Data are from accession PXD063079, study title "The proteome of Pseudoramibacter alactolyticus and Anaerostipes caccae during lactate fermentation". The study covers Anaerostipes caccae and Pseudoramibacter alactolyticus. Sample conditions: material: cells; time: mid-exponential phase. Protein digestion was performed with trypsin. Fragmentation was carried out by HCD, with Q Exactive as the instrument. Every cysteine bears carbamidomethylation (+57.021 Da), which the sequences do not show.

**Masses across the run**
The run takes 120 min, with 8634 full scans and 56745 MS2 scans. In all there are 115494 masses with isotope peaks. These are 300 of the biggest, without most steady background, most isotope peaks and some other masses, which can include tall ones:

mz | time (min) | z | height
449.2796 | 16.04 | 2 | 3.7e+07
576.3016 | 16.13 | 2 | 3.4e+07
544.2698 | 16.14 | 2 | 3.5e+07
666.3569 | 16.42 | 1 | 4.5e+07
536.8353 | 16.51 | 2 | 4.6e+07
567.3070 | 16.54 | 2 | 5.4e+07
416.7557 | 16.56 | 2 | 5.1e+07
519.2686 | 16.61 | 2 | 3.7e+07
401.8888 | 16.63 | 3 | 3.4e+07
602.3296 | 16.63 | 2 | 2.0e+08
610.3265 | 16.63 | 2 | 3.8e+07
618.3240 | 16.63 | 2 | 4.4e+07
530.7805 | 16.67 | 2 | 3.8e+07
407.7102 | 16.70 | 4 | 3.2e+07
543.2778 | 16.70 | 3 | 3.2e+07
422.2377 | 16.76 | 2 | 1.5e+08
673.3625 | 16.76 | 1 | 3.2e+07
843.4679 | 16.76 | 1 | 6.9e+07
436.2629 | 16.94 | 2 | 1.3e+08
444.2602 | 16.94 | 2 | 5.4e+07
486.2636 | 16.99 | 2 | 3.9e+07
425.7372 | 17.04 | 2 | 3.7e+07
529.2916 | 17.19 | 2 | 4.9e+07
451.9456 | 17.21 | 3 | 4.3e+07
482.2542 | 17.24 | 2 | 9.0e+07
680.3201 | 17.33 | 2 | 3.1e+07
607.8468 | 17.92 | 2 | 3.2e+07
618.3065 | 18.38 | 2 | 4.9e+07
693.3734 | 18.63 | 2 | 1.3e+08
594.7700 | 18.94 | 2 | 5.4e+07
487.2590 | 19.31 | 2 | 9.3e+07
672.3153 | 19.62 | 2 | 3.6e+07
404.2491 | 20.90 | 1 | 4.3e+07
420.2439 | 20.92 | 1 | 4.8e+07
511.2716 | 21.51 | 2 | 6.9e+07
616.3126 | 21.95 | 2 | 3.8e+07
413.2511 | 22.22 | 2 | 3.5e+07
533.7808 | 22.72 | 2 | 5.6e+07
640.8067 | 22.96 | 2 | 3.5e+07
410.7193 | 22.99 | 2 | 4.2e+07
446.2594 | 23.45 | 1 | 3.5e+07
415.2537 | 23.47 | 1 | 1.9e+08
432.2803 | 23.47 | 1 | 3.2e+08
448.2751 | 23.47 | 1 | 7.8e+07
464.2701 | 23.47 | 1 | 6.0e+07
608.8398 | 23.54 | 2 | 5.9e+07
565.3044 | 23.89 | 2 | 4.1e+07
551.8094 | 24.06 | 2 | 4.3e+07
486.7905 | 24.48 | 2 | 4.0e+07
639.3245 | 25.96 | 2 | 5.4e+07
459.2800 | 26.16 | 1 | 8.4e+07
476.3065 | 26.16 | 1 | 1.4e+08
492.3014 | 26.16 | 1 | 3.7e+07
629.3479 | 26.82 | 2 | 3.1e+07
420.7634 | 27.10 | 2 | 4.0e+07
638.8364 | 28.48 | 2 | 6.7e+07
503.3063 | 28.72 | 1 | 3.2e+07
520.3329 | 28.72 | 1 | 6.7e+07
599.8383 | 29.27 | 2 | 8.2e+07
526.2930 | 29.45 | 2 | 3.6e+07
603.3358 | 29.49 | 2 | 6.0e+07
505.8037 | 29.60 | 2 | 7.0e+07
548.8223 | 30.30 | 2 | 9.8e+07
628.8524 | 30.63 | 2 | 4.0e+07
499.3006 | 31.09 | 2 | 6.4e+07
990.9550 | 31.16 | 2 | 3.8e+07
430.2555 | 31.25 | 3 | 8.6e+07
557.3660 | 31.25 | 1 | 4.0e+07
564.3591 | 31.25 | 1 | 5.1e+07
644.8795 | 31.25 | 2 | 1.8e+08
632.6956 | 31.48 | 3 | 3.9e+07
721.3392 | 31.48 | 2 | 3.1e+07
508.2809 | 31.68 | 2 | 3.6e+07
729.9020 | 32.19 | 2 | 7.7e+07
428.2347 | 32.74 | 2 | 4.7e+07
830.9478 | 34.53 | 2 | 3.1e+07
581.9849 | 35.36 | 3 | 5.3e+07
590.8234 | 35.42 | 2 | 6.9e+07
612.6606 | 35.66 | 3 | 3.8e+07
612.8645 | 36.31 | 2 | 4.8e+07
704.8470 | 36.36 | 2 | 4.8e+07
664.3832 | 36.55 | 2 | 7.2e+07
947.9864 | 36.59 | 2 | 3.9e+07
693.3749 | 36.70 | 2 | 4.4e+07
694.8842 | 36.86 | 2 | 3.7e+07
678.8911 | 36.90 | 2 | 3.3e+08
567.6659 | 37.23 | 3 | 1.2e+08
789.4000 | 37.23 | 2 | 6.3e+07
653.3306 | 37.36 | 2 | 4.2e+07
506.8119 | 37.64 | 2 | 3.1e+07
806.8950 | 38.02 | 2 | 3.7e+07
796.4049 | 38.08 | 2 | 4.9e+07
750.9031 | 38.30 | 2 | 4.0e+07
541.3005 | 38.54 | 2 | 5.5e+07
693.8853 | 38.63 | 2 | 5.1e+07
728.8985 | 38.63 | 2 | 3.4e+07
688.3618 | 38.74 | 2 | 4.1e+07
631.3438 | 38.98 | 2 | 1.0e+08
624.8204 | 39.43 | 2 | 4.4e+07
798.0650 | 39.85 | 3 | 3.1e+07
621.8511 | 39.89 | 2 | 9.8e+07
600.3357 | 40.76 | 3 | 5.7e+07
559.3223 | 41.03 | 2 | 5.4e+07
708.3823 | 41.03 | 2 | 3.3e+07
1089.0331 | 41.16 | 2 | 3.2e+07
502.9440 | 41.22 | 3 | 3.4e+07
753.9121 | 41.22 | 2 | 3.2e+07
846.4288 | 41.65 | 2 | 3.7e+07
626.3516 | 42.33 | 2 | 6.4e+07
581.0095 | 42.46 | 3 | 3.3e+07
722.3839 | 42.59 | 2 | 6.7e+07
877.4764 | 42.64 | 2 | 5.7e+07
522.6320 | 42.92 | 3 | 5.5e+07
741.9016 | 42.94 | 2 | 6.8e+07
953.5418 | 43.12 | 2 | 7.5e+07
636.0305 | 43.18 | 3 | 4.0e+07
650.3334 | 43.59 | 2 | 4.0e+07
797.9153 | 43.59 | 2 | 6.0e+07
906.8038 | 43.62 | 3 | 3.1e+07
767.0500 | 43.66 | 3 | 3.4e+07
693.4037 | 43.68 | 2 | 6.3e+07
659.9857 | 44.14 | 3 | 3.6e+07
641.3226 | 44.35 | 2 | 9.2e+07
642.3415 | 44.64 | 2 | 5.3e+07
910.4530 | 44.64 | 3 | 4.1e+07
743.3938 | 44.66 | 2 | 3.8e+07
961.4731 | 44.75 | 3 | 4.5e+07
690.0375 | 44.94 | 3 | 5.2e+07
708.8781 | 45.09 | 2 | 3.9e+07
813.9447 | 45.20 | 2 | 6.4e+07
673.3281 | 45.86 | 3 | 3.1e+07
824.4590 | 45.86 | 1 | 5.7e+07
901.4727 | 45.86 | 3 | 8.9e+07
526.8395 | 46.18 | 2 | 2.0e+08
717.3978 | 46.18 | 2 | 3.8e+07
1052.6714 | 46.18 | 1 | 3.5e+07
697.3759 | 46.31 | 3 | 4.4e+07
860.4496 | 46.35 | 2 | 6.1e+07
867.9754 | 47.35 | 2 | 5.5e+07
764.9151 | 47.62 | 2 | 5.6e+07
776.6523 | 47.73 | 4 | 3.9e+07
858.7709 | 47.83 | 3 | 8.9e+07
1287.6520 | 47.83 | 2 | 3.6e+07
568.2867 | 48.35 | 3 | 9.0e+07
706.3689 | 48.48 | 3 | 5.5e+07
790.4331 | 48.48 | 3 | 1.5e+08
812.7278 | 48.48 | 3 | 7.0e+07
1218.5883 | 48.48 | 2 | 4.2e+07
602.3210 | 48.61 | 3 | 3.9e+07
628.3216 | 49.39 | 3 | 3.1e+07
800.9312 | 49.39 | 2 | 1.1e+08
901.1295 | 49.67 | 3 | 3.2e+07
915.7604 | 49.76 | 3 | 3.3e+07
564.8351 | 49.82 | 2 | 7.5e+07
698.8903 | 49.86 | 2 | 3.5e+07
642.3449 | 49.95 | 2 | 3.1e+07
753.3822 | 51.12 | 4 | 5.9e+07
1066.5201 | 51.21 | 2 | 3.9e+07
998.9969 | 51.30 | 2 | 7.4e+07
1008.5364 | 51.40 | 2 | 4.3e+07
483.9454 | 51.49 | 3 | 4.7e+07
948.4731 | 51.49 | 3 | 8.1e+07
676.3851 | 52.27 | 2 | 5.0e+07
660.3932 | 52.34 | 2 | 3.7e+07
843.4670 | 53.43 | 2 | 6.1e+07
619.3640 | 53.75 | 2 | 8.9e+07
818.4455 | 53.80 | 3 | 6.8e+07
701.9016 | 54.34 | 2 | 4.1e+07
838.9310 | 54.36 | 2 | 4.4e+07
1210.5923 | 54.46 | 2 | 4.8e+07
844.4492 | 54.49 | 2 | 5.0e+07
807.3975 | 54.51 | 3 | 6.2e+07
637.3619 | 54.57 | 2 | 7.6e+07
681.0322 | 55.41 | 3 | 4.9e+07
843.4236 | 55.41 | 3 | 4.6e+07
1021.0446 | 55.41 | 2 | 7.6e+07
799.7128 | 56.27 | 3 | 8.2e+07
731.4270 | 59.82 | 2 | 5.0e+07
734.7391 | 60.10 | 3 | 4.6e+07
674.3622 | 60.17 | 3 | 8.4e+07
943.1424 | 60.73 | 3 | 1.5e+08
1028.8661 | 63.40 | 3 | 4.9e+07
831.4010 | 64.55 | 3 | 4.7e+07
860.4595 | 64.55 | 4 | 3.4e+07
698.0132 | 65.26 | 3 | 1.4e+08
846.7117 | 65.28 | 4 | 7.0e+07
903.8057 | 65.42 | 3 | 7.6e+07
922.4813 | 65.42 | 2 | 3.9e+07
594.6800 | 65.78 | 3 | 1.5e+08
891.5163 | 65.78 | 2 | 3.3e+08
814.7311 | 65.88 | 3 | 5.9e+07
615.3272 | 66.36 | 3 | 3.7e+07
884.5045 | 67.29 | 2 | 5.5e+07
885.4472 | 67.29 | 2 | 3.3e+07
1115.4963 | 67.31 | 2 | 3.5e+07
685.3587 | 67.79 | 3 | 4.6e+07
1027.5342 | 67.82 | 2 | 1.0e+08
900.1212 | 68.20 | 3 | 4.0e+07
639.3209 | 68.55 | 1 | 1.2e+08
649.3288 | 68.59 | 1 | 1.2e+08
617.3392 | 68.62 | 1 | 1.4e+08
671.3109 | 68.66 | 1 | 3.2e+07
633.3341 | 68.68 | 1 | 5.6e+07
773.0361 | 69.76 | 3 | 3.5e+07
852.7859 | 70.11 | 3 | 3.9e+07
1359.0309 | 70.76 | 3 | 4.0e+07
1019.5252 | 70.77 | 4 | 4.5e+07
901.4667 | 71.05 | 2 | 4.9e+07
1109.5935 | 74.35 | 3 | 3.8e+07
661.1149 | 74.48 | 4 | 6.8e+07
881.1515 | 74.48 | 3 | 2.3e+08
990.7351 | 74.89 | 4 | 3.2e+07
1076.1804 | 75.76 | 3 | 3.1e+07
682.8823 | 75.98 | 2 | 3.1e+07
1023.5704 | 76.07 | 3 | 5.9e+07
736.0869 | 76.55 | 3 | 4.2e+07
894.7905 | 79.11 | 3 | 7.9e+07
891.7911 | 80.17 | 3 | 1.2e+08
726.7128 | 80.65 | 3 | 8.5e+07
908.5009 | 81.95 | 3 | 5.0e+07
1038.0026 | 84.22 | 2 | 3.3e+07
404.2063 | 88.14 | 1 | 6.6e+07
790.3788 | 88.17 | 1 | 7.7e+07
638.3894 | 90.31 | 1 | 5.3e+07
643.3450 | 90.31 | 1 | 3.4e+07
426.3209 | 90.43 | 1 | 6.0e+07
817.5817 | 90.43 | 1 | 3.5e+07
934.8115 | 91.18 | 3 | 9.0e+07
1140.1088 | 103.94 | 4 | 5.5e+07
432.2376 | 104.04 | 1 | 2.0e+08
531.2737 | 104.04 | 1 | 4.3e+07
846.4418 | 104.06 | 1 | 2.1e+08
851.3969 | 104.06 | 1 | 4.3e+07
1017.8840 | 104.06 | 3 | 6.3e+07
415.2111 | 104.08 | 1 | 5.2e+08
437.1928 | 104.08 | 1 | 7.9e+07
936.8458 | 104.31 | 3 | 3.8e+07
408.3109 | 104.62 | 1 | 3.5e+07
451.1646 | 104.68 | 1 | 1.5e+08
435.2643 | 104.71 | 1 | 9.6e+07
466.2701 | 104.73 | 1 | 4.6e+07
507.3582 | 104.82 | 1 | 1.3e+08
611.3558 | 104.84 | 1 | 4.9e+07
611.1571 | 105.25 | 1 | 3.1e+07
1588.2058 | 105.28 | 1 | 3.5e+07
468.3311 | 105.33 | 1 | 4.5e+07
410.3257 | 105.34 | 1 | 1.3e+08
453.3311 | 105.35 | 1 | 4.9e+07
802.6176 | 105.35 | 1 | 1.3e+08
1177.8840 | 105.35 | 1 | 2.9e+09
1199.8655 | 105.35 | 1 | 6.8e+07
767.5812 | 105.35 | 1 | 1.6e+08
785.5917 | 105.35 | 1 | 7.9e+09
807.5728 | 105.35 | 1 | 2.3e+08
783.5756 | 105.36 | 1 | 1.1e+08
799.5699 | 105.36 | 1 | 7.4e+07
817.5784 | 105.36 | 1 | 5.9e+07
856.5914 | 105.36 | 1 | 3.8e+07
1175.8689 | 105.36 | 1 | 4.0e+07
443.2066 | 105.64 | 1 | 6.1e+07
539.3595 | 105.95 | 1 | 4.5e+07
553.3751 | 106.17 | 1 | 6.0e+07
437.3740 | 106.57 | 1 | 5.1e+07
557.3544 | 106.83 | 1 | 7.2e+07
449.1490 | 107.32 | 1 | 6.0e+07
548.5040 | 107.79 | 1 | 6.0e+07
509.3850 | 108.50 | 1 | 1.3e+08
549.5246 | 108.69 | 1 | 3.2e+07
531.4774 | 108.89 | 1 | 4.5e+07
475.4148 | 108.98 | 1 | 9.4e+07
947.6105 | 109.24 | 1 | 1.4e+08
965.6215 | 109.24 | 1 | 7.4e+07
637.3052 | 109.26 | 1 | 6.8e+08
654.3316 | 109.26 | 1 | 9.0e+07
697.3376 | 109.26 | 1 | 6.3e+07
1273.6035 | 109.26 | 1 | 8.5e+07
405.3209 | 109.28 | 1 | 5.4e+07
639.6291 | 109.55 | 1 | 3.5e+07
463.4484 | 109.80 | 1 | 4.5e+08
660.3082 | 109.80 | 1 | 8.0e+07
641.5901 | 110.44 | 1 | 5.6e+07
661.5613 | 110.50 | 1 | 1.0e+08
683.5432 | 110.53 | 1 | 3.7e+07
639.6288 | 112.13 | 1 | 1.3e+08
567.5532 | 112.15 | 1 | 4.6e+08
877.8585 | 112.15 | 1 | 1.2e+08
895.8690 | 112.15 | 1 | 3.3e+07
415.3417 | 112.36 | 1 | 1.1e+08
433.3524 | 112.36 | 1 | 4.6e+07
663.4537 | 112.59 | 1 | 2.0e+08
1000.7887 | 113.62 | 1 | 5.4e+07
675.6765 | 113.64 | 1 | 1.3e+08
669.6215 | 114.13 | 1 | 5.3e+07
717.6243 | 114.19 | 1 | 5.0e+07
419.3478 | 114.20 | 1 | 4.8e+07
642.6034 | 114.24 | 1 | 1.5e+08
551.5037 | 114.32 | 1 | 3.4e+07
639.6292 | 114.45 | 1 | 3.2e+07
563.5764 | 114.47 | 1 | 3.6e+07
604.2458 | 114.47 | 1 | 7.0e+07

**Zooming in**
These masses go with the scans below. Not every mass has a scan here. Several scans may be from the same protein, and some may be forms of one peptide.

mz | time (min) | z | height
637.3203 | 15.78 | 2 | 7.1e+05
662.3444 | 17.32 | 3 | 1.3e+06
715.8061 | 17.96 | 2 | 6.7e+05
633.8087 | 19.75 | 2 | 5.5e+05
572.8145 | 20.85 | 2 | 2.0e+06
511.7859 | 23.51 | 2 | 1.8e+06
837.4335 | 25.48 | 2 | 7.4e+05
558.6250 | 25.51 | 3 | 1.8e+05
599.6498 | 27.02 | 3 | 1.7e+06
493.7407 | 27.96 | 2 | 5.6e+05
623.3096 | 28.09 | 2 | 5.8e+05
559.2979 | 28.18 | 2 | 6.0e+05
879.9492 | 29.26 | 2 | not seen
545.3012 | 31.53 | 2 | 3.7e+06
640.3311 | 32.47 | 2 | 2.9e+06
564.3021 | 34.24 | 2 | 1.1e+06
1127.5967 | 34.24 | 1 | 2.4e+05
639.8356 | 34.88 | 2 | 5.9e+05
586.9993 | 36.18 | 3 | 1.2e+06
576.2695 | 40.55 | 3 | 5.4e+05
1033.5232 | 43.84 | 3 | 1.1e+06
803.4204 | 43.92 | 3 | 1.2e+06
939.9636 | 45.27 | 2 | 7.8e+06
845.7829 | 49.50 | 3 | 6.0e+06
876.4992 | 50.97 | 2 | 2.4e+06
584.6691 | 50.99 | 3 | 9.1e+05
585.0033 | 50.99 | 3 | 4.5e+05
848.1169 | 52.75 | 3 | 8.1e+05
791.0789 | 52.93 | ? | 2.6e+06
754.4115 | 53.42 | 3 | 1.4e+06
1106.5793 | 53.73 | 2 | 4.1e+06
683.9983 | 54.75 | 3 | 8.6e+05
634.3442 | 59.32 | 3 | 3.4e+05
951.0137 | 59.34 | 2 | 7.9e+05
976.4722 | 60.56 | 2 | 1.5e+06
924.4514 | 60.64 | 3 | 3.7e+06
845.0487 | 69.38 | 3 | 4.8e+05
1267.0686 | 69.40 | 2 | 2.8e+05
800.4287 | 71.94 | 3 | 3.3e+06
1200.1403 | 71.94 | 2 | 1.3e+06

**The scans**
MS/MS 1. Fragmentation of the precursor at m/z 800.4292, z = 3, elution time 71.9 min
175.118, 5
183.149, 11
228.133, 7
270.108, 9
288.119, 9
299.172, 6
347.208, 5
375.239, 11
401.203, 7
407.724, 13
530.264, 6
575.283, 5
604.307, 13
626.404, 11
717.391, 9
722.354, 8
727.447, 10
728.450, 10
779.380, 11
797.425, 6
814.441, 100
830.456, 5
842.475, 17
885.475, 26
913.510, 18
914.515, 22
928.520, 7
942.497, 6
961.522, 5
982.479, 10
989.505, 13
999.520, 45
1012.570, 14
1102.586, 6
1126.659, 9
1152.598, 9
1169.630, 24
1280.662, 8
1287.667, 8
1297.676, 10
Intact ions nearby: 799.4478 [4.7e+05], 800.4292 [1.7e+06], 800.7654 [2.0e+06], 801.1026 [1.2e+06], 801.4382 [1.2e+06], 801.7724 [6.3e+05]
Matched peaks: y1 (175.118) | y3 (375.239) | y5 (604.307) | y6 (717.391) | y7 (814.441) | y7^2 (407.724) | y8 (885.475) | y9 (999.520) | y11 (1169.630) | y12 (1297.676) | b3 (228.133) | b6 (575.283) | b7 (722.354) | b8 (779.380) | b10 (989.505) | b11 (1102.586) | b13 (1287.667) | y7-17 (797.425) | y9-17 (982.479) | y11-17 (1152.598) | y12-17 (1280.662) | y16-18^2 (830.456) | internal LQG (299.172)
Peptide candidates: {"LGGFEAFGPILQGLNAPINDLSR": "99%"}

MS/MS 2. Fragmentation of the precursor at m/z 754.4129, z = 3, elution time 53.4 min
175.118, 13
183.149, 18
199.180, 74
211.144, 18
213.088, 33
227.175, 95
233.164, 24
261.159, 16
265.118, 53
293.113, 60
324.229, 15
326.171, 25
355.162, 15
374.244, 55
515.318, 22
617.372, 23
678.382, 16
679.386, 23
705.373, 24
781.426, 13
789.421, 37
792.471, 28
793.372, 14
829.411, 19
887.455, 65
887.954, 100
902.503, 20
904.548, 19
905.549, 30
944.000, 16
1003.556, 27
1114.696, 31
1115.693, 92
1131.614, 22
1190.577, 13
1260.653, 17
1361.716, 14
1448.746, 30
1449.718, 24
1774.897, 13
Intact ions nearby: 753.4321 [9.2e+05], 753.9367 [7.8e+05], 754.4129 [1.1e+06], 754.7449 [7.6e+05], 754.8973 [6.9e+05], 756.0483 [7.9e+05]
Matched peaks: y5 (617.372) | y7 (789.421) | y8 (902.503) | y9 (1003.556) | y10 (1131.614) | y11 (1260.653) | y12 (1361.716) | y13 (1448.746) | y14^2 (781.426) | y16^2 (887.455) | y17^2 (944.000) | b2 (227.175) | b3 (374.244) | a2 (199.180) | internal LP-28 (183.149) | internal LP (211.144) | internal PD (213.088) | internal LF-28 (233.164) | internal LF (261.159) | internal LPD (326.171) | y16^2 M+1 (887.954)
Peptide candidates: {"LLFLPDISTEQTLGDSINRK picked at isotope +1": "99%"}

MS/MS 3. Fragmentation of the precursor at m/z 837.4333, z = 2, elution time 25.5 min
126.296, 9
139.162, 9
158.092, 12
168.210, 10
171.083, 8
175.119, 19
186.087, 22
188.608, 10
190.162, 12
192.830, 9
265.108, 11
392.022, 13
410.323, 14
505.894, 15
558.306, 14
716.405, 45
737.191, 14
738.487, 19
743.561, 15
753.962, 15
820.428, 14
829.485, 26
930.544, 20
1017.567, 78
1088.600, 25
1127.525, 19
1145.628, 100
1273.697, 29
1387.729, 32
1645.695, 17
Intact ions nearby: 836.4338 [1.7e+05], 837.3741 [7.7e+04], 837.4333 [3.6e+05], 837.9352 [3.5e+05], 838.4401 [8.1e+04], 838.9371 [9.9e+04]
Matched peaks: y1 (175.119) | y6 (716.405) | y7 (829.485) | y8 (930.544) | y9 (1017.567) | y10 (1088.600) | y11 (1145.628) | y12 (1273.697) | y13 (1387.729) | b2 (186.087) | a2 (158.092)
Peptide candidates: {"NATNQGASTITQQLAR": "99%"}

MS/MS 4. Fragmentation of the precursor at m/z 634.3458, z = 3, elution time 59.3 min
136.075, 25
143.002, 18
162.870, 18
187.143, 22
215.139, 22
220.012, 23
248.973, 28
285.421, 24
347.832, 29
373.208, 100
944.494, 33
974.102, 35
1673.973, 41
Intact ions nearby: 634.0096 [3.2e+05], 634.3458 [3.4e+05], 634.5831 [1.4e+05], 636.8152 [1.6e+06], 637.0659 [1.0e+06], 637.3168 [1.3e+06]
Matched peaks: y3 (373.208) | y8 (944.494)
Peptide candidates: {"SALEELVTLDTIEIPEK picked at isotope +1": "60%"}

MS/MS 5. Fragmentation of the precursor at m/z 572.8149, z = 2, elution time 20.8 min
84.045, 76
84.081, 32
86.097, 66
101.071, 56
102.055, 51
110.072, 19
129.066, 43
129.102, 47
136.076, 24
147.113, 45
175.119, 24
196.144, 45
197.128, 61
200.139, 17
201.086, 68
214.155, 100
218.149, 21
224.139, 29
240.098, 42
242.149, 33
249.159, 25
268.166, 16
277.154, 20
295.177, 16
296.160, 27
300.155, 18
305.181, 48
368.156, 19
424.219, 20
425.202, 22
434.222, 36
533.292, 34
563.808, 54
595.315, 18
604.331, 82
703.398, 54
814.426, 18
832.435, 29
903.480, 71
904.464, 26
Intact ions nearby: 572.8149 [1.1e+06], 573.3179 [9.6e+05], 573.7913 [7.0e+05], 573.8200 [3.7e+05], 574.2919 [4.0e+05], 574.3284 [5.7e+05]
Matched peaks: y1 (147.113) | y2 (218.149) | y3 (305.181) | y4 (434.222) | y5 (533.292) | y6 (604.331) | y7 (703.398) | y8 (832.435) | y9 (903.480) | b2 (242.149) | y1-18 (129.102) | y2-18 (200.139) | y8-18 (814.426) | b2-18 (224.139) | b3-18 (295.177) | b3-17 (296.160) | b4-18 (424.219) | b4-17 (425.202) | b6-17 (595.315) | a1 (101.071) | a2 (214.155) | parent-18^2 (563.808) | internal AE (201.086) | internal AEV (300.155) | imm(E-18) (84.045) | imm(K-17) (84.081) | imm(L/I) (86.097) | imm(E) (102.055)
Peptide candidates: {"QLAEVAVESAK": "99%"}

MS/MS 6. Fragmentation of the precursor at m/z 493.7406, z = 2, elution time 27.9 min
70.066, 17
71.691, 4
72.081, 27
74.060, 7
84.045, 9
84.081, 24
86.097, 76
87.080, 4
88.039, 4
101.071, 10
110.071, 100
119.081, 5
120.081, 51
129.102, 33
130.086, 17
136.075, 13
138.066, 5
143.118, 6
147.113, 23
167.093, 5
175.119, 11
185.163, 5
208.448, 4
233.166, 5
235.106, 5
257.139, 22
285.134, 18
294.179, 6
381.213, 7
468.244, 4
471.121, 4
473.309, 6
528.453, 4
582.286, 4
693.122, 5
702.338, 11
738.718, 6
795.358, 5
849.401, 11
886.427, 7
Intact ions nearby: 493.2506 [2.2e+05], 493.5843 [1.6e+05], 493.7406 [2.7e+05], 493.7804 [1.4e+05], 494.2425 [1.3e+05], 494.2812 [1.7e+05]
Matched peaks: y1 (147.113) | y2 (294.179) | y3 (381.213) | y4 (468.244) | y6 (702.338) | y7 (849.401) | b2 (285.134) | y1-18 (129.102) | y1-17 (130.086) | a2 (257.139) | internal FS (235.106) | imm(K-17) (84.081) | imm(H) (110.071) | imm(F) (120.081)
Peptide candidates: {"HFSFSSFK": "99%"}

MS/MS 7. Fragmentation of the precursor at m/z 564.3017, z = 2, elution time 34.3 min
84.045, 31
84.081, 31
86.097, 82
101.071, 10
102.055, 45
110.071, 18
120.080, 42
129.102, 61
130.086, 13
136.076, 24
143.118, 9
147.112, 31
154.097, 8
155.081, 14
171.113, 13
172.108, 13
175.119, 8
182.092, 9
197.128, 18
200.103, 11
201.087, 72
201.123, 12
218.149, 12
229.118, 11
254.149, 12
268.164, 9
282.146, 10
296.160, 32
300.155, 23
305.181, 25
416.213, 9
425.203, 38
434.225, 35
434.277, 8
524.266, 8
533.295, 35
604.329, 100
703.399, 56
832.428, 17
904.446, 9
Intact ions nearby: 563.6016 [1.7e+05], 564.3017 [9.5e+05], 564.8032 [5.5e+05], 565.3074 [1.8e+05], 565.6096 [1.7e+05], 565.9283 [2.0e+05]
Relative to scan 5, the neutral mass is about 17.03 Da lighter. The peaks in common include scan 5's y1, y2, y3, y4, y5, y6, y7 and y8.
Matched peaks: y1 (147.112) | y2 (218.149) | y3 (305.181) | y4 (434.225) | y5 (533.295) | y6 (604.329) | y7 (703.399) | y8 (832.428) | b3 (296.160) | b4 (425.203) | b5 (524.266) | y1-18 (129.102) | y1-17 (130.086) | y2-17 (201.123) | y4-18 (416.213) | a1 (84.045) | a2 (197.128) | a3 (268.164) | internal VA-28 (143.118) | internal VA (171.113) | internal AE (201.087) | internal EV (229.118) | internal AEV-18 (282.146) | internal AEV (300.155) | imm(K-17) (84.081) | imm(L/I) (86.097) | imm(Q) (101.071) | imm(E) (102.055)
Peptide candidates: {"[Gln->pyro-Glu]-QLAEVAVESAK": "99%"}

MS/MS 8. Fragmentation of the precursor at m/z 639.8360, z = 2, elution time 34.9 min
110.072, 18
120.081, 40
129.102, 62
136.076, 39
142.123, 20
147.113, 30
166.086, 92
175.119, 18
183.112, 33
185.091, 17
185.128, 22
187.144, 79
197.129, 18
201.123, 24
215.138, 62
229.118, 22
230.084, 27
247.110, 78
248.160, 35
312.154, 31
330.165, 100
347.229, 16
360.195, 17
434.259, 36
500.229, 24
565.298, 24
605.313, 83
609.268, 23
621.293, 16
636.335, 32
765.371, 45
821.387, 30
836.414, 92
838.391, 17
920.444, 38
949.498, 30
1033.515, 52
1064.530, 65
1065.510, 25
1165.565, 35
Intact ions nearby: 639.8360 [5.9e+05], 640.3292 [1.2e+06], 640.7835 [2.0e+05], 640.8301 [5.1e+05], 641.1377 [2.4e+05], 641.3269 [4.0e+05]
Matched peaks: y1 (147.113) | y2 (248.160) | y3 (347.229) | y4 (434.259) | y5 (565.298) | y6 (636.335) | y7 (765.371) | y8 (836.414) | y9 (949.498) | y10 (1064.530) | y11 (1165.565) | b2 (215.138) | b3 (330.165) | y1-18 (129.102) | b2-18 (197.129) | b3-18 (312.154) | a2 (187.144) | internal VT-18 (183.112) | internal LA (185.128) | internal VT (201.123) | internal DL (229.118)
Peptide candidates: {"ITDLAEAMSVTK": "99%"}

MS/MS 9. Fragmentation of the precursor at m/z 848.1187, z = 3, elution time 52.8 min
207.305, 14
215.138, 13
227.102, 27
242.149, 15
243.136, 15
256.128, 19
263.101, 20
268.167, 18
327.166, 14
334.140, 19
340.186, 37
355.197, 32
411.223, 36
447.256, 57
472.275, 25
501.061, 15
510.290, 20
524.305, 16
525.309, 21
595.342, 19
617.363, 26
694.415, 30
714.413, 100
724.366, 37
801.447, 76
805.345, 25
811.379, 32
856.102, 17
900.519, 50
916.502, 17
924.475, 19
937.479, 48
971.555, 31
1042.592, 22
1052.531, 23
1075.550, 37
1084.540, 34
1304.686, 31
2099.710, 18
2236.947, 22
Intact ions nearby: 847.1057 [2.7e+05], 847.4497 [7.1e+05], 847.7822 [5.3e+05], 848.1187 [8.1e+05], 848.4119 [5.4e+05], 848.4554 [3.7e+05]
Matched peaks: y4 (447.256) | y6 (617.363) | y7 (714.413) | y8 (801.447) | y9 (900.519) | y10 (971.555) | y11 (1042.592) | y13 (1304.686) | b4 (411.223) | b5 (524.305) | b6 (595.342) | b7 (694.415) | internal EL-28 (215.138) | internal PE (227.102) | internal LQ (242.149) | internal EL (243.136) | internal SPA (256.128) | internal FD (263.101) | internal PAV (268.167) | internal FDA (334.140) | internal PEL (340.186) | internal AVSP (355.197) | internal PELAV (510.290) | b5 M+1 (525.309)
Peptide candidates: {"LAPELAVDGELQFDAAVSPAVAQTK picked at isotope +2": "98%"}

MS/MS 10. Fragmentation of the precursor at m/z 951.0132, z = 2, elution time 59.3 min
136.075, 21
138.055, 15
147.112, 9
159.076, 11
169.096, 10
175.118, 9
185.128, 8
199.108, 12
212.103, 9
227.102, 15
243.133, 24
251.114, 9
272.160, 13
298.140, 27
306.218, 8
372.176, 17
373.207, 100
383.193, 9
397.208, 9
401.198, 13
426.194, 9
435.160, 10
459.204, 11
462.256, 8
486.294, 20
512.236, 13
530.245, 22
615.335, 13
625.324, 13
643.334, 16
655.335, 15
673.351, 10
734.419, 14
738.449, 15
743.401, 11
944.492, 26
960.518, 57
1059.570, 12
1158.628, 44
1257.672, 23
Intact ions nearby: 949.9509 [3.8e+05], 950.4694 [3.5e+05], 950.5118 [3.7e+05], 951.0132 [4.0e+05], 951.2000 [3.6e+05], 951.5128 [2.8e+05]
Matched peaks: y1 (147.112) | y3 (373.207) | y4 (486.294) | y5 (615.335) | y8 (944.492) | y10 (1158.628) | b2 (159.076) | b3 (272.160) | b4 (401.198) | b5 (530.245) | b6 (643.334) | b4-18 (383.193) | b5-18 (512.236) | b6-18 (625.324) | internal AL (185.128) | internal PE-28 (199.108) | internal PE (227.102) | internal LE (243.133) | internal LEE (372.176) | internal DTIE (459.204)
Peptide candidates: {"SALEELVTLDTIEIPEK picked at isotope +1": "99%"}

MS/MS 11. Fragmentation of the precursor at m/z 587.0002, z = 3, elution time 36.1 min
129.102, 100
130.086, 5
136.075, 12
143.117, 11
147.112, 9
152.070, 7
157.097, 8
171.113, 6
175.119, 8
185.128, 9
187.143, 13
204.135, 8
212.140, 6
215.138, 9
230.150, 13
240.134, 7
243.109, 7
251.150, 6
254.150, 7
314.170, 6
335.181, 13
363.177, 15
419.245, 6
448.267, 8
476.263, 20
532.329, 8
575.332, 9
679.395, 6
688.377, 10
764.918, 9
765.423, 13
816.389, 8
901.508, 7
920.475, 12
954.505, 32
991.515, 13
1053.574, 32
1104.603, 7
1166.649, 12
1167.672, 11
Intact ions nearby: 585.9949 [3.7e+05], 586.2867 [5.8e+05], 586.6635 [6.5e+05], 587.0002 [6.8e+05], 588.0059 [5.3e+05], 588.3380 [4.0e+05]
Matched peaks: y1 (175.119) | y3 (419.245) | y4 (532.329) | y5 (679.395) | y8 (954.505) | y9 (1053.574) | y10 (1166.649) | y14^2 (764.918) | b2 (230.150) | b2-18 (212.140) | b7-17 (688.377) | internal PGAH (363.177) | internal PGAHL (476.263) | internal PGAHLV (575.332) | y14^2 M+1 (765.423)
Peptide candidates: {"TKPGAHLVSSTFILMR picked at isotope +1": "98%"}

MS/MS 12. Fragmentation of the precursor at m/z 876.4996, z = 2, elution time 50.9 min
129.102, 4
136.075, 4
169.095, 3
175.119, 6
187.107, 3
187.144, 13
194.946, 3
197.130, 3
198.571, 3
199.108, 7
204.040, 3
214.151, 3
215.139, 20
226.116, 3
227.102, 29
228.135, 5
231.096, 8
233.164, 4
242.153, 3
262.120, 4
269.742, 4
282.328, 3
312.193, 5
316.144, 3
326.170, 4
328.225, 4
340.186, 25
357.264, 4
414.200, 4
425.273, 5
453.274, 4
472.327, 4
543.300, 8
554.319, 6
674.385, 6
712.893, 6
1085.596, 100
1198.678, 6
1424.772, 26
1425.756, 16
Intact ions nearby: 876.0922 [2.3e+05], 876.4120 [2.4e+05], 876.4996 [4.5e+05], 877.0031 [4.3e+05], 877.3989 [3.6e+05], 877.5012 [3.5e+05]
Matched peaks: y1 (175.119) | y4 (472.327) | y6 (674.385) | y10 (1085.596) | y10^2 (543.300) | y11 (1198.678) | y13 (1424.772) | y13^2 (712.893) | b2 (215.139) | b3 (328.225) | b4 (425.273) | b5 (554.319) | b2-18 (197.130) | a2 (187.144) | internal SV-18 (169.095) | internal SV (187.107) | internal PE-28 (199.108) | internal PE (227.102) | internal LPE (340.186) | internal ILPE (453.274)
Peptide candidates: {"TILPEIPQSVSDVVVR": "99%"}

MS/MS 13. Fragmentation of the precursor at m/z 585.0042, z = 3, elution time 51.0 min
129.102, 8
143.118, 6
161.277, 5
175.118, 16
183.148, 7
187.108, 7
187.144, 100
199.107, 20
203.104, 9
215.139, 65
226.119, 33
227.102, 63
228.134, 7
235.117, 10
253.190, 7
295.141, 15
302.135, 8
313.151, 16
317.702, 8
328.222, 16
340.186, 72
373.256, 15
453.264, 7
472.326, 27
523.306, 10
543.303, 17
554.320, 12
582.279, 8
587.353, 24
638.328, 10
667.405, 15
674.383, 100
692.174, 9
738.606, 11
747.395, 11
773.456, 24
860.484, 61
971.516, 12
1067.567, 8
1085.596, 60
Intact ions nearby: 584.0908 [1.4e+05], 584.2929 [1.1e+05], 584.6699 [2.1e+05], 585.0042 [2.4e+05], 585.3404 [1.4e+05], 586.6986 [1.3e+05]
Matched peaks: y1 (175.118) | y3 (373.256) | y4 (472.326) | y5 (587.353) | y6 (674.383) | y7 (773.456) | y8 (860.484) | y10 (1085.596) | y10^2 (543.303) | b2 (215.139) | b3 (328.222) | b5 (554.320) | b6 (667.405) | y9-17 (971.516) | a2 (187.144) | internal SV (187.108) | internal PE-28 (199.107) | internal PQ (226.119) | internal PE (227.102) | internal PQS-18 (295.141) | internal VSD (302.135) | internal PQS (313.151) | internal LPE (340.186)
Peptide candidates: {"TILPEIPQSVSDVVVR picked at isotope +1": "99%"}

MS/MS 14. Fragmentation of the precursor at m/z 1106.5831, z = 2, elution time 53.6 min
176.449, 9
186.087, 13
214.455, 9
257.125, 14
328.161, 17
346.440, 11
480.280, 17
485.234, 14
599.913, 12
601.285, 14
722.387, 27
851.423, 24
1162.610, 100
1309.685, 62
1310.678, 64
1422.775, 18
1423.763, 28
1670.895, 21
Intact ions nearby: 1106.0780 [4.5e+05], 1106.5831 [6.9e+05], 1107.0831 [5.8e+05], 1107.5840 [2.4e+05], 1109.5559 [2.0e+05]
Matched peaks: y4 (480.280) | y7 (722.387) | y8 (851.423) | y11 (1162.610) | y12 (1309.685) | y13 (1422.775) | y15 (1670.895) | internal GQ (186.087) | internal AGQ (257.125) | internal AGQA (328.161) | y12 M+1 (1310.678)
Peptide candidates: {"VAGQANTFIFPTIEAGNLGYK picked at isotope +1": "90%"}

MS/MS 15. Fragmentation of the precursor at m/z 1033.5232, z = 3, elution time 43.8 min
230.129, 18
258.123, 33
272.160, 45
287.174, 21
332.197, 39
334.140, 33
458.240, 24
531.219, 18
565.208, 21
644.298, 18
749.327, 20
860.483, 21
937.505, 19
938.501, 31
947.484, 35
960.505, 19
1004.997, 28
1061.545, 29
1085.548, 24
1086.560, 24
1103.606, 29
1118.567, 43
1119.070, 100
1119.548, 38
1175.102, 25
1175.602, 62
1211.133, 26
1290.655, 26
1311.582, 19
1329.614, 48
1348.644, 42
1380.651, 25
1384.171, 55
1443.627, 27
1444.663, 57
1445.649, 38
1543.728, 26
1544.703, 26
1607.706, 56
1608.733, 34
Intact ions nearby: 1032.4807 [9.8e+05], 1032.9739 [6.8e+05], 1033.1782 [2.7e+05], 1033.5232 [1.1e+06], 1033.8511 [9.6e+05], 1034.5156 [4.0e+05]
Matched peaks: y9 (860.483) | y11 (1103.606) | y17^2 (947.484) | y18^2 (1004.997) | y19^2 (1061.545) | y20^2 (1119.070) | y21^2 (1175.602) | y22^2 (1211.133) | y24^2 (1348.644) | y25^2 (1384.171) | b3 (332.197) | b7 (749.327) | y3-17 (272.160) | y11-17 (1086.560) | internal FAD (334.140)
Peptide candidates: {"LAFADCAIN[Deamidated]IDYQDRLDKDGNVTLSAAK": "55%", "LAFADCAINIDYQDRLDKDGNVTLSAAK picked at isotope +1": "35%"}
The extra dalton could be deamidation or an isotope peak.

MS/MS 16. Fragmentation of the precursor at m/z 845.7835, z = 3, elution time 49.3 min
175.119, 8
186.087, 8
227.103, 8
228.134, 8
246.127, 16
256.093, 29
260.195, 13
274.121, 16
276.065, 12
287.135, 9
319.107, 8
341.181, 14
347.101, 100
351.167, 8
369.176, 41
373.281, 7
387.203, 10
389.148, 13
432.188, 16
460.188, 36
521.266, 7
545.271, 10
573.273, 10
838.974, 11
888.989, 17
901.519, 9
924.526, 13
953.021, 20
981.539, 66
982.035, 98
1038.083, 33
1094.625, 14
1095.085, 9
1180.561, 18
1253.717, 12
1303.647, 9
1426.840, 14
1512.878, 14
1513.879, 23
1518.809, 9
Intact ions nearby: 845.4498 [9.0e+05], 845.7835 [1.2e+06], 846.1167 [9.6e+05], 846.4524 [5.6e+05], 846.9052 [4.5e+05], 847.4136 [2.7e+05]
Matched peaks: y2 (260.195) | y3 (373.281) | y14 (1512.878) | y16^2 (888.989) | y17^2 (924.526) | y18^2 (953.021) | y19^2 (981.539) | y20^2 (1038.083) | y21^2 (1094.625) | b3 (347.101) | b4 (460.188) | b5 (573.273) | a3 (319.107) | internal GGA (186.087) | internal LGG (228.134) | internal CL-28 (246.127) | internal CL (274.121) | internal DC (276.065) | internal GGAT (287.135) | internal DCL (389.148) | y19^2 M+1 (982.035) | y14 M+1 (1513.879)
Peptide candidates: {"ADCLLGGATYSTADTVRPALQLIK picked at isotope +1": "90%"}

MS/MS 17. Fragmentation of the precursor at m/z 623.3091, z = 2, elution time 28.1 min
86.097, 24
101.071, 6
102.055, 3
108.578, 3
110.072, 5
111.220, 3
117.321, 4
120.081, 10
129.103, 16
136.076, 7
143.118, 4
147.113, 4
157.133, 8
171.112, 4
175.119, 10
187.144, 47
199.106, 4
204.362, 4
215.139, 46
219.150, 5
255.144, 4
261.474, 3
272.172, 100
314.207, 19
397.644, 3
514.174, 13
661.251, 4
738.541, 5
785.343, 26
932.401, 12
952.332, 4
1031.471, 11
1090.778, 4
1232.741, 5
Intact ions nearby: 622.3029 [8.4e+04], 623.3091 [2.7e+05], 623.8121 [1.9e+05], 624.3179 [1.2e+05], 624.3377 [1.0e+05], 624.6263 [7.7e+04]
Matched peaks: y1 (175.119) | y2 (272.172) | y7 (785.343) | y9 (1031.471) | b2 (215.139) | b3 (314.207) | y2-17 (255.144) | a2 (187.144) | internal PEGDD (514.174) | imm(L/I) (86.097) | imm(E) (102.055) | imm(F) (120.081)
Peptide candidates: {"TIVFPEGDDPR": "99%"}

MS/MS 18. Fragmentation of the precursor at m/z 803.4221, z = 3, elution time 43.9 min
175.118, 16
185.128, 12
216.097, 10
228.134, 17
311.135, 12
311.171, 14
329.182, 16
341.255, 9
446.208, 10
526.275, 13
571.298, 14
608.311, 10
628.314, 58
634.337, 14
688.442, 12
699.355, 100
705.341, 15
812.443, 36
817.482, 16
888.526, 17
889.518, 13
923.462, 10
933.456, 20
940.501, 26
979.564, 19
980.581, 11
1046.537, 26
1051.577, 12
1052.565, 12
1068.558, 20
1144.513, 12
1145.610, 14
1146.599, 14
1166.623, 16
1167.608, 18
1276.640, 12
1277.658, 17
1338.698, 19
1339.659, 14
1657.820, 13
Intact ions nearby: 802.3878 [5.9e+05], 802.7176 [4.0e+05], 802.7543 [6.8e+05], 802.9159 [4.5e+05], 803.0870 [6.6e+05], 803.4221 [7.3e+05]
Matched peaks: y1 (175.118) | y5 (571.298) | y6 (628.314) | y7 (699.355) | y8 (812.443) | y9 (940.501) | y10 (1068.558) | b3 (341.255) | b6 (688.442) | b7 (817.482) | b8 (888.526) | b9 (1051.577) | b10 (1166.623) | b11^2 (634.337) | b12 (1338.698) | y9-17 (923.462) | y10-17^2 (526.275) | internal IA (185.128) | internal GGT (216.097)
Peptide candidates: {"KLVFSIEAYDTAQQIAGGTHTR picked at isotope +2": "99%"}

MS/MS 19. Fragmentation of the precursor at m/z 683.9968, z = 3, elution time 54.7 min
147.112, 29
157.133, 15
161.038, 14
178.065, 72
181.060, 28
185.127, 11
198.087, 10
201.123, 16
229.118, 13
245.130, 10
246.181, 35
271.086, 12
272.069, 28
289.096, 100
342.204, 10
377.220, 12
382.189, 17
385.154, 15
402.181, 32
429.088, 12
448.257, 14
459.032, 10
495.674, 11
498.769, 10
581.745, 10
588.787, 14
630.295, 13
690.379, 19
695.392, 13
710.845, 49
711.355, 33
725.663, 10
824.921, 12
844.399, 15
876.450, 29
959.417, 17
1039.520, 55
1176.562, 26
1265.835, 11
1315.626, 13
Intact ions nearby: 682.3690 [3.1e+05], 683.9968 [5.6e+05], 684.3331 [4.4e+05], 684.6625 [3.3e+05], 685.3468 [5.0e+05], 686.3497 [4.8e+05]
Matched peaks: y1 (147.112) | y2 (246.181) | y3 (377.220) | y4 (448.257) | y6 (690.379) | y8 (876.450) | y9 (1039.520) | y10 (1176.562) | y10^2 (588.787) | y12^2 (710.845) | y14^2 (824.921) | b2 (289.096) | b3 (402.181) | b5 (630.295) | b2-18 (271.086) | b2-17 (272.069) | b3-17 (385.154) | internal ID-28 (201.123) | internal ID (229.118) | internal PF (245.130) | internal IID (342.204) | internal PFH (382.189)
Peptide candidates: {"CQIIDPFHYADIEAMVK": "99%"}

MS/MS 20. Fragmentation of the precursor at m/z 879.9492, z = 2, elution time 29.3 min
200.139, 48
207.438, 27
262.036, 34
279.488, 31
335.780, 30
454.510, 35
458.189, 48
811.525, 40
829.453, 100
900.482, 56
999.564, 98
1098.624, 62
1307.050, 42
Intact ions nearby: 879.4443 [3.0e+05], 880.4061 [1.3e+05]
Matched peaks: y8 (829.453) | y9 (900.482) | y10 (999.564) | y11 (1098.624) | b4 (458.189) | a2 (200.139)
Peptide candidates: {"NLDDMAVVAPDAGSVKR picked at isotope +1": "90%"}

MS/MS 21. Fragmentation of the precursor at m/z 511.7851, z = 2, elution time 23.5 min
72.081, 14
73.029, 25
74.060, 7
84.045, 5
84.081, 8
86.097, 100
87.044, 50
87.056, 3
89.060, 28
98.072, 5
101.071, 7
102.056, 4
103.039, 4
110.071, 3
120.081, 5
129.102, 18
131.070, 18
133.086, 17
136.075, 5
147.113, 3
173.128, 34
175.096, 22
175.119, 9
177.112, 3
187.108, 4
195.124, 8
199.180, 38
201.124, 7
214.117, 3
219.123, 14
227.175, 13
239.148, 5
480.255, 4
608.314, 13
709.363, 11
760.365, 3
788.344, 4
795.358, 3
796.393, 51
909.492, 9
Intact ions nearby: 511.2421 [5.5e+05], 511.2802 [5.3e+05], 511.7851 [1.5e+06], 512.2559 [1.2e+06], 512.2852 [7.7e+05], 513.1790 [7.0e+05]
Matched peaks: y1 (175.119) | y4 (480.255) | y6 (608.314) | y7 (709.363) | y8 (796.393) | b2 (227.175) | a2 (199.180) | internal LS-28 (173.128) | internal LS (201.124) | imm(T) (74.060) | imm(L/I) (86.097) | imm(F) (120.081)
Peptide candidates: {"ILSTGATFGR": "99%"}

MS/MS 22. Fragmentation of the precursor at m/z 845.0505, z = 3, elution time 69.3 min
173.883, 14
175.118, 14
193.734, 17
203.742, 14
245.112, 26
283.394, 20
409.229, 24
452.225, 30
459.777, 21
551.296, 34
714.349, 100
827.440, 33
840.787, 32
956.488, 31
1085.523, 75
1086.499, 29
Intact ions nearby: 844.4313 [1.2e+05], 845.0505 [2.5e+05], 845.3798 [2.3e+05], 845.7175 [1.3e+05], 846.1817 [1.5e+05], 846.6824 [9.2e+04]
Matched peaks: y1 (175.118) | y3 (452.225) | y4 (551.296) | y5 (714.349) | y6 (827.440) | y7 (956.488) | y8 (1085.523)
Peptide candidates: {"SSSSYTESVEDYIEEIYVNYR": "90%"}

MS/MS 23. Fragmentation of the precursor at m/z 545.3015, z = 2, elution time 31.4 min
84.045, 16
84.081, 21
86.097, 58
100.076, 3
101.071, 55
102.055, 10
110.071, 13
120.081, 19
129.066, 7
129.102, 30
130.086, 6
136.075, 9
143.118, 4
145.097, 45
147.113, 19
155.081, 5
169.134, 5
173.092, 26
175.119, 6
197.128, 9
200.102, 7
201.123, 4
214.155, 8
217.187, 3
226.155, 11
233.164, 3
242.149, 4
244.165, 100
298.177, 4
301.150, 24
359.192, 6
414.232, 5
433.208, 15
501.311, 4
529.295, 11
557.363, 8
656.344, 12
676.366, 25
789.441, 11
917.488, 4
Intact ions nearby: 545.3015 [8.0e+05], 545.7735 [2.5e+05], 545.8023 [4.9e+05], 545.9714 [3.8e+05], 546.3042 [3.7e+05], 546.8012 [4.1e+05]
Matched peaks: y1 (147.113) | y2 (244.165) | y3 (359.192) | y5 (529.295) | y6 (676.366) | b2 (173.092) | b3 (301.150) | b4 (414.232) | y1-18 (129.102) | y1-17 (130.086) | y2-18 (226.155) | b2-18 (155.081) | a2 (145.097) | internal AQ (200.102) | internal QI-28 (214.155) | internal QI (242.149) | internal FGID (433.208) | imm(Q-17) (84.045) | imm(K-17) (84.081) | imm(L/I) (86.097) | imm(Q) (101.071) | imm(F) (120.081)
Peptide candidates: {"TAQIFGIDPK": "99%"}

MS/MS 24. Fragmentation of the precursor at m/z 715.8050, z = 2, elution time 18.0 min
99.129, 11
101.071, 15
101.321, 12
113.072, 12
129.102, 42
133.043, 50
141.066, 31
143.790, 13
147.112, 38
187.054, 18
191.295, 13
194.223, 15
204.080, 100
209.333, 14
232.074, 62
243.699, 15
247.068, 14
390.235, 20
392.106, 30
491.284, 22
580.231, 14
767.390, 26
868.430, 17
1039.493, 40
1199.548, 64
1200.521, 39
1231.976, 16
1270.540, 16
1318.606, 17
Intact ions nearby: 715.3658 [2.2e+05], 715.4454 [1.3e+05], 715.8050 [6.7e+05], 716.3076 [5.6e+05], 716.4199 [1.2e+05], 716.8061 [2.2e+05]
Matched peaks: y1 (147.112) | y4 (390.235) | y5 (491.284) | y7 (767.390) | y8 (868.430) | y10 (1039.493) | y11 (1199.548) | b2 (232.074) | b3 (392.106) | y1-18 (129.102) | a1 (133.043) | a2 (204.080)
Peptide candidates: {"CACGNTFETGSVK": "99%"}

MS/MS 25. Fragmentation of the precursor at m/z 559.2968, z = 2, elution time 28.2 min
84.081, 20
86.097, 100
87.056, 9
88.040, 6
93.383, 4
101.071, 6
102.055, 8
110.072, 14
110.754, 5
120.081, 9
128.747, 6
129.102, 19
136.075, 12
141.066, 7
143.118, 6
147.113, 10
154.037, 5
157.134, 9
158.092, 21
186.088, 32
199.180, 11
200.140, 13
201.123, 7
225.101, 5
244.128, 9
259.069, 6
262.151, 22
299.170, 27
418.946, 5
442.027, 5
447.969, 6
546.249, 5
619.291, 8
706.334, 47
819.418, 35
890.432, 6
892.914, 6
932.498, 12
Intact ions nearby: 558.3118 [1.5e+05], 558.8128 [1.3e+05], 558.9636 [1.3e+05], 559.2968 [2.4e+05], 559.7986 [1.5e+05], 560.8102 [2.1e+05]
Matched peaks: y2 (262.151) | y6 (706.334) | y7 (819.418) | y8 (932.498) | b2 (186.088) | b3 (299.170) | a1 (87.056) | a2 (158.092) | internal IS (201.123) | imm(L/I) (86.097) | imm(D) (88.040) | imm(E) (102.055)
Peptide candidates: {"NALISIEDSR": "90%"}

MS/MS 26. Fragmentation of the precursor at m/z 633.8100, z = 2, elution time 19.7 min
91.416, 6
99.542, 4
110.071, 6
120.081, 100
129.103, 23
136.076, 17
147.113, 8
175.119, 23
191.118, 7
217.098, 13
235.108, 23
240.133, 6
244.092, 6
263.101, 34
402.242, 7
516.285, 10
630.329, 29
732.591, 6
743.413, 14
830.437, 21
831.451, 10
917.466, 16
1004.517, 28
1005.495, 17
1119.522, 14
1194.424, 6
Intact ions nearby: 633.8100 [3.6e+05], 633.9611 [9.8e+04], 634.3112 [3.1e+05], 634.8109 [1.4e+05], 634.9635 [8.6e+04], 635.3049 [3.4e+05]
Matched peaks: y1 (175.119) | y3 (402.242) | y4 (516.285) | y5 (630.329) | y6 (743.413) | y7 (830.437) | y8 (917.466) | y9 (1004.517) | y10 (1119.522) | b2 (263.101) | a2 (235.108) | imm(F) (120.081)
Peptide candidates: {"FDSSSLNNQVR": "99%"}

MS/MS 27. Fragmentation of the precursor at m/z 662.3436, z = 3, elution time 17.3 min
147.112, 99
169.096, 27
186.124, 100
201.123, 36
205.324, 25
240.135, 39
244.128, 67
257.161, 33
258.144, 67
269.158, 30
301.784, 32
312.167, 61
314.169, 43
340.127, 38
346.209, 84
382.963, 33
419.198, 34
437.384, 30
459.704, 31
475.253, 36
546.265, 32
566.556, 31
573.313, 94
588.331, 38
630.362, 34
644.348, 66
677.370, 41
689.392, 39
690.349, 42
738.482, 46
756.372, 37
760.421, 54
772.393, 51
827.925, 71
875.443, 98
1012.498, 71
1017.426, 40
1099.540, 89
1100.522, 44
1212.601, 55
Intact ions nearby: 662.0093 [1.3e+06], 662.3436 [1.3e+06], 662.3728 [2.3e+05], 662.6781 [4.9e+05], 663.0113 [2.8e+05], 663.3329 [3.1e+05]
Matched peaks: y1 (147.112) | y3 (346.209) | y4 (475.253) | y5 (588.331) | y6 (689.392) | y7 (760.421) | y8 (875.443) | y9 (1012.498) | y10 (1099.540) | y11 (1212.601) | y16^2 (827.925) | b8 (644.348) | b9 (772.393) | y2-18 (257.161) | y2-17 (258.144) | b4-18 (312.167) | internal GK (186.124) | internal TV (201.123) | internal IEA (314.169) | internal SHD (340.127)
Peptide candidates: {"GSGKGGTVQLSHDATIEAQK picked at isotope +1": "99%"}

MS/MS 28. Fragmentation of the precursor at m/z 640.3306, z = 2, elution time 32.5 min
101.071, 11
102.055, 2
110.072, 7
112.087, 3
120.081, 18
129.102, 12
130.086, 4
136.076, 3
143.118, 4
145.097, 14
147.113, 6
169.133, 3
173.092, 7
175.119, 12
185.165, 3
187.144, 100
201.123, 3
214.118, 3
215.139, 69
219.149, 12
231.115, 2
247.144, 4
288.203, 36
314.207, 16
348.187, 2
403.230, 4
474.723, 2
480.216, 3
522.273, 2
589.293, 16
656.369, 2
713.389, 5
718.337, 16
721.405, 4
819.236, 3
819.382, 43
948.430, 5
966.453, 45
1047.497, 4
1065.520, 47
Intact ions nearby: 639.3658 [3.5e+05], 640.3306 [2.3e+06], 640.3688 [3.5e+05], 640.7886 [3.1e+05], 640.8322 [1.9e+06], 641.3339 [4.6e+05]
Matched peaks: y1 (175.119) | y2 (288.203) | y3 (403.230) | y5 (589.293) | y6 (718.337) | y7 (819.382) | y8 (966.453) | y9 (1065.520) | b2 (215.139) | b3 (314.207) | y8-18^2 (474.723) | a2 (187.144) | internal VF-28 (219.149) | internal VF (247.144) | imm(E) (102.055) | imm(R-17) (112.087) | imm(F) (120.081)
Peptide candidates: {"TIVFTEGEDLR": "99%"}

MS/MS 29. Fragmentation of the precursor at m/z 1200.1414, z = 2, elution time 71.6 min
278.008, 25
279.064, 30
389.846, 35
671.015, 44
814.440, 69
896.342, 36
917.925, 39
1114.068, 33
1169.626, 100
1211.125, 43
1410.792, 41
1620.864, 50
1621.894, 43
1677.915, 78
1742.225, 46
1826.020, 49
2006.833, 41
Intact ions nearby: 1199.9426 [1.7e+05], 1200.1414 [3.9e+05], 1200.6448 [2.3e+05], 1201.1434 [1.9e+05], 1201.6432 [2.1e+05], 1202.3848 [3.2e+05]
Matched peaks: y7 (814.440) | y11 (1169.626) | y13 (1410.792) | y16 (1677.915)
Peptide candidates: {"LGGFEAFGPILQGLNAPINDLSR": "60%"}

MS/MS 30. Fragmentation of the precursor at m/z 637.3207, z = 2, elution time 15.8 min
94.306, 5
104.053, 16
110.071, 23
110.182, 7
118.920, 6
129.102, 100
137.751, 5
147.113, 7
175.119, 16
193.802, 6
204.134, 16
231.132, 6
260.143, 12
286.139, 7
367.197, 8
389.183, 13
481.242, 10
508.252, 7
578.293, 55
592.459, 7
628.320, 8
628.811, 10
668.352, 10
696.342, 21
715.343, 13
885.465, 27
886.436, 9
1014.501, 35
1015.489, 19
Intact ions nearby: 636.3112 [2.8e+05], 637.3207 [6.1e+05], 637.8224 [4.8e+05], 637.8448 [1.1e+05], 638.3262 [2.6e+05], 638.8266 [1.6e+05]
Matched peaks: y1 (147.113) | y2 (204.134) | y3 (367.197) | y4 (481.242) | y5 (578.293) | y6 (715.343) | y8 (885.465) | y9 (1014.501) | b2 (260.143) | b3 (389.183) | b6 (696.342) | y1-18 (129.102) | a6 (668.352) | parent-18^2 (628.320) | parent-17^2 (628.811) | imm(M) (104.053) | imm(H) (110.071)
Peptide candidates: {"MKEGIHPNYGK": "99%"}

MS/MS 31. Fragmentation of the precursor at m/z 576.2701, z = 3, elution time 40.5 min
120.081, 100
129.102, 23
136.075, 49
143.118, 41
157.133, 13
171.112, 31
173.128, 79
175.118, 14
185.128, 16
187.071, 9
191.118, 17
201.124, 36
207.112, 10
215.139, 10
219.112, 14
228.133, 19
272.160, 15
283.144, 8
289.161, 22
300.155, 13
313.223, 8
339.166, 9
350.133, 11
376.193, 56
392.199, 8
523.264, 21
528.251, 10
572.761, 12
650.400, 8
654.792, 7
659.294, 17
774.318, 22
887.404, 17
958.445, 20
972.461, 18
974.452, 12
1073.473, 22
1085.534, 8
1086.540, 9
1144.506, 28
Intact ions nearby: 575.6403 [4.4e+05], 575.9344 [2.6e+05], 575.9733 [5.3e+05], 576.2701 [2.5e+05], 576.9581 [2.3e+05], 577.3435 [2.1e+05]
Matched peaks: y1 (175.118) | y4 (528.251) | y5 (659.294) | y6 (774.318) | y7 (887.404) | y8 (958.445) | y9 (1073.473) | y10 (1144.506) | y10^2 (572.761) | b2 (201.124) | b3 (272.160) | a2 (173.128) | internal IA-28 (157.133) | internal IA (185.128) | internal AD (187.071) | internal AF-28 (191.118) | internal AF (219.112) | internal DAL (300.155) | internal YAD (350.133) | imm(F) (120.081) | imm(Y) (136.075)
Peptide candidates: {"SIAFYADALDMHESR picked at isotope +1": "99%"}

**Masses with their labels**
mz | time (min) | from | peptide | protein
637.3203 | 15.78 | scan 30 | MKEGIHPNYGK | rpmE
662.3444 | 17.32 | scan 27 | GSGKGGTVQLSHDATIEAQK picked at isotope +1 | pta
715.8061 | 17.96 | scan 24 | CACGNTFETGSVK | rpmE
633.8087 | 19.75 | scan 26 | FDSSSLNNQVR | Penicillin-binding protein 1A (E6MEG7)
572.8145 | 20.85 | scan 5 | QLAEVAVESAK | pta
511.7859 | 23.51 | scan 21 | ILSTGATFGR | prs
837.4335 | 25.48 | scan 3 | NATNQGASTITQQLAR | Penicillin-binding protein 1A (E6MEG7)
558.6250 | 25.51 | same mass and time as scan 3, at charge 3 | NATNQGASTITQQLAR | Penicillin-binding protein 1A (E6MEG7)
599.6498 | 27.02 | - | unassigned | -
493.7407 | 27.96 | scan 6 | HFSFSSFK | Penicillin-binding protein 1A (E6MEG7)
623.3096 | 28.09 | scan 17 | TIVFPEGDDPR | a variant or close relative of pta
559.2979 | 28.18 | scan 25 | NALISIEDSR | Penicillin-binding protein 1A (E6MEG7)
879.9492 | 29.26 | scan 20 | NLDDMAVVAPDAGSVKR picked at isotope +1 | prs
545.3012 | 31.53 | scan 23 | TAQIFGIDPK | pta
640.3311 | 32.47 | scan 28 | TIVFTEGEDLR | pta
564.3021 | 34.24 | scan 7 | [Gln->pyro-Glu]-QLAEVAVESAK | pta
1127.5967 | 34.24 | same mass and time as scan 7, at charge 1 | [Gln->pyro-Glu]-QLAEVAVESAK | pta
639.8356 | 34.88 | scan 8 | ITDLAEAMSVTK | Iron dependent repressor DNA binding domain protein (E6MG06)
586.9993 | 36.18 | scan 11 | TKPGAHLVSSTFILMR picked at isotope +1 | pta
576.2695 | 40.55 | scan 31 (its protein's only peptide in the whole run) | SIAFYADALDMHESR picked at isotope +1 | Aldoketomutase (E6MF22) (rests on one peptide)
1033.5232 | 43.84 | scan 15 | LAFADCAIN[Deamidated]IDYQDRLDKDGNVTLSAAK (uncertain) | pta
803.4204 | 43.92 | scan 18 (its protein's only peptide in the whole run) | KLVFSIEAYDTAQQIAGGTHTR picked at isotope +2 | Thioesterase family protein (E6MGL5) (rests on one peptide)
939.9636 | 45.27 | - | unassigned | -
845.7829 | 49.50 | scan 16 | ADCLLGGATYSTADTVRPALQLIK picked at isotope +1 | pta
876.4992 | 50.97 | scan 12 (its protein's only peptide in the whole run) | TILPEIPQSVSDVVVR | non-specific serine/threonine protein kinase (E6MJ94) (rests on one peptide)
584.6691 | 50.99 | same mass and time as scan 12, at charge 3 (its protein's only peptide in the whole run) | TILPEIPQSVSDVVVR | non-specific serine/threonine protein kinase (E6MJ94) (rests on one peptide)
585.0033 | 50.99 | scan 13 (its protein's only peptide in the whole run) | TILPEIPQSVSDVVVR picked at isotope +1 | non-specific serine/threonine protein kinase (E6MJ94) (rests on one peptide)
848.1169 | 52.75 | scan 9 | LAPELAVDGELQFDAAVSPAVAQTK picked at isotope +2 | pta
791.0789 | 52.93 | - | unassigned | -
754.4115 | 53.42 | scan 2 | LLFLPDISTEQTLGDSINRK picked at isotope +1 | Penicillin-binding protein 1A (E6MEG7)
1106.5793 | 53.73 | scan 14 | VAGQANTFIFPTIEAGNLGYK picked at isotope +1 | pta
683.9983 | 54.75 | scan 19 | CQIIDPFHYADIEAMVK | pta
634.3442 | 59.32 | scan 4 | SALEELVTLDTIEIPEK picked at isotope +1 (uncertain) | prs, if the peptide is right
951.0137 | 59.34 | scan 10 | SALEELVTLDTIEIPEK picked at isotope +1 | prs
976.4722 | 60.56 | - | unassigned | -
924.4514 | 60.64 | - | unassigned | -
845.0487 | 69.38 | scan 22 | SSSSYTESVEDYIEEIYVNYR | Iron dependent repressor DNA binding domain protein (E6MG06)
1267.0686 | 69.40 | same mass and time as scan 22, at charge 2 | SSSSYTESVEDYIEEIYVNYR | Iron dependent repressor DNA binding domain protein (E6MG06)
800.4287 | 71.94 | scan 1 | LGGFEAFGPILQGLNAPINDLSR | pta
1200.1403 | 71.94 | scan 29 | LGGFEAFGPILQGLNAPINDLSR (uncertain) | pta, if the peptide is right

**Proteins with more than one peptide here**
- Scans 1, 5, 7, 9, 11, 14, 15, 16, 17, 19, 23, 27 and 28: 12 peptides of Phosphate acetyltransferase (pta, E6MEX0) or of its close relatives. Scan 29 may belong here too.
- Scans 2, 3, 6, 25 and 26: 5 peptides of Penicillin-binding protein 1A (HMP0721_0400, E6MEG7). These scans cover residues 31-38, 273-282, 306-341 and 454-464 of its 812 residues.
- Scans 8 and 22: 2 peptides of Iron dependent repressor DNA binding domain protein (HMP0721_0939, E6MG06). These scans cover residues 11-31 and 39-50 of its 141 residues.
- Scans 10, 20 and 21: 3 peptides of Ribose-phosphate pyrophosphokinase (prs, E6MGM8). These scans cover residues 169-185, 272-288 and 296-305 of its 325 residues. Scan 4 may belong here too.
- Scans 24 and 30: 2 peptides of Large ribosomal subunit protein bL31 (rpmE, E6MEV1). These scans cover residues 1-11 and 16-28 of its 69 residues.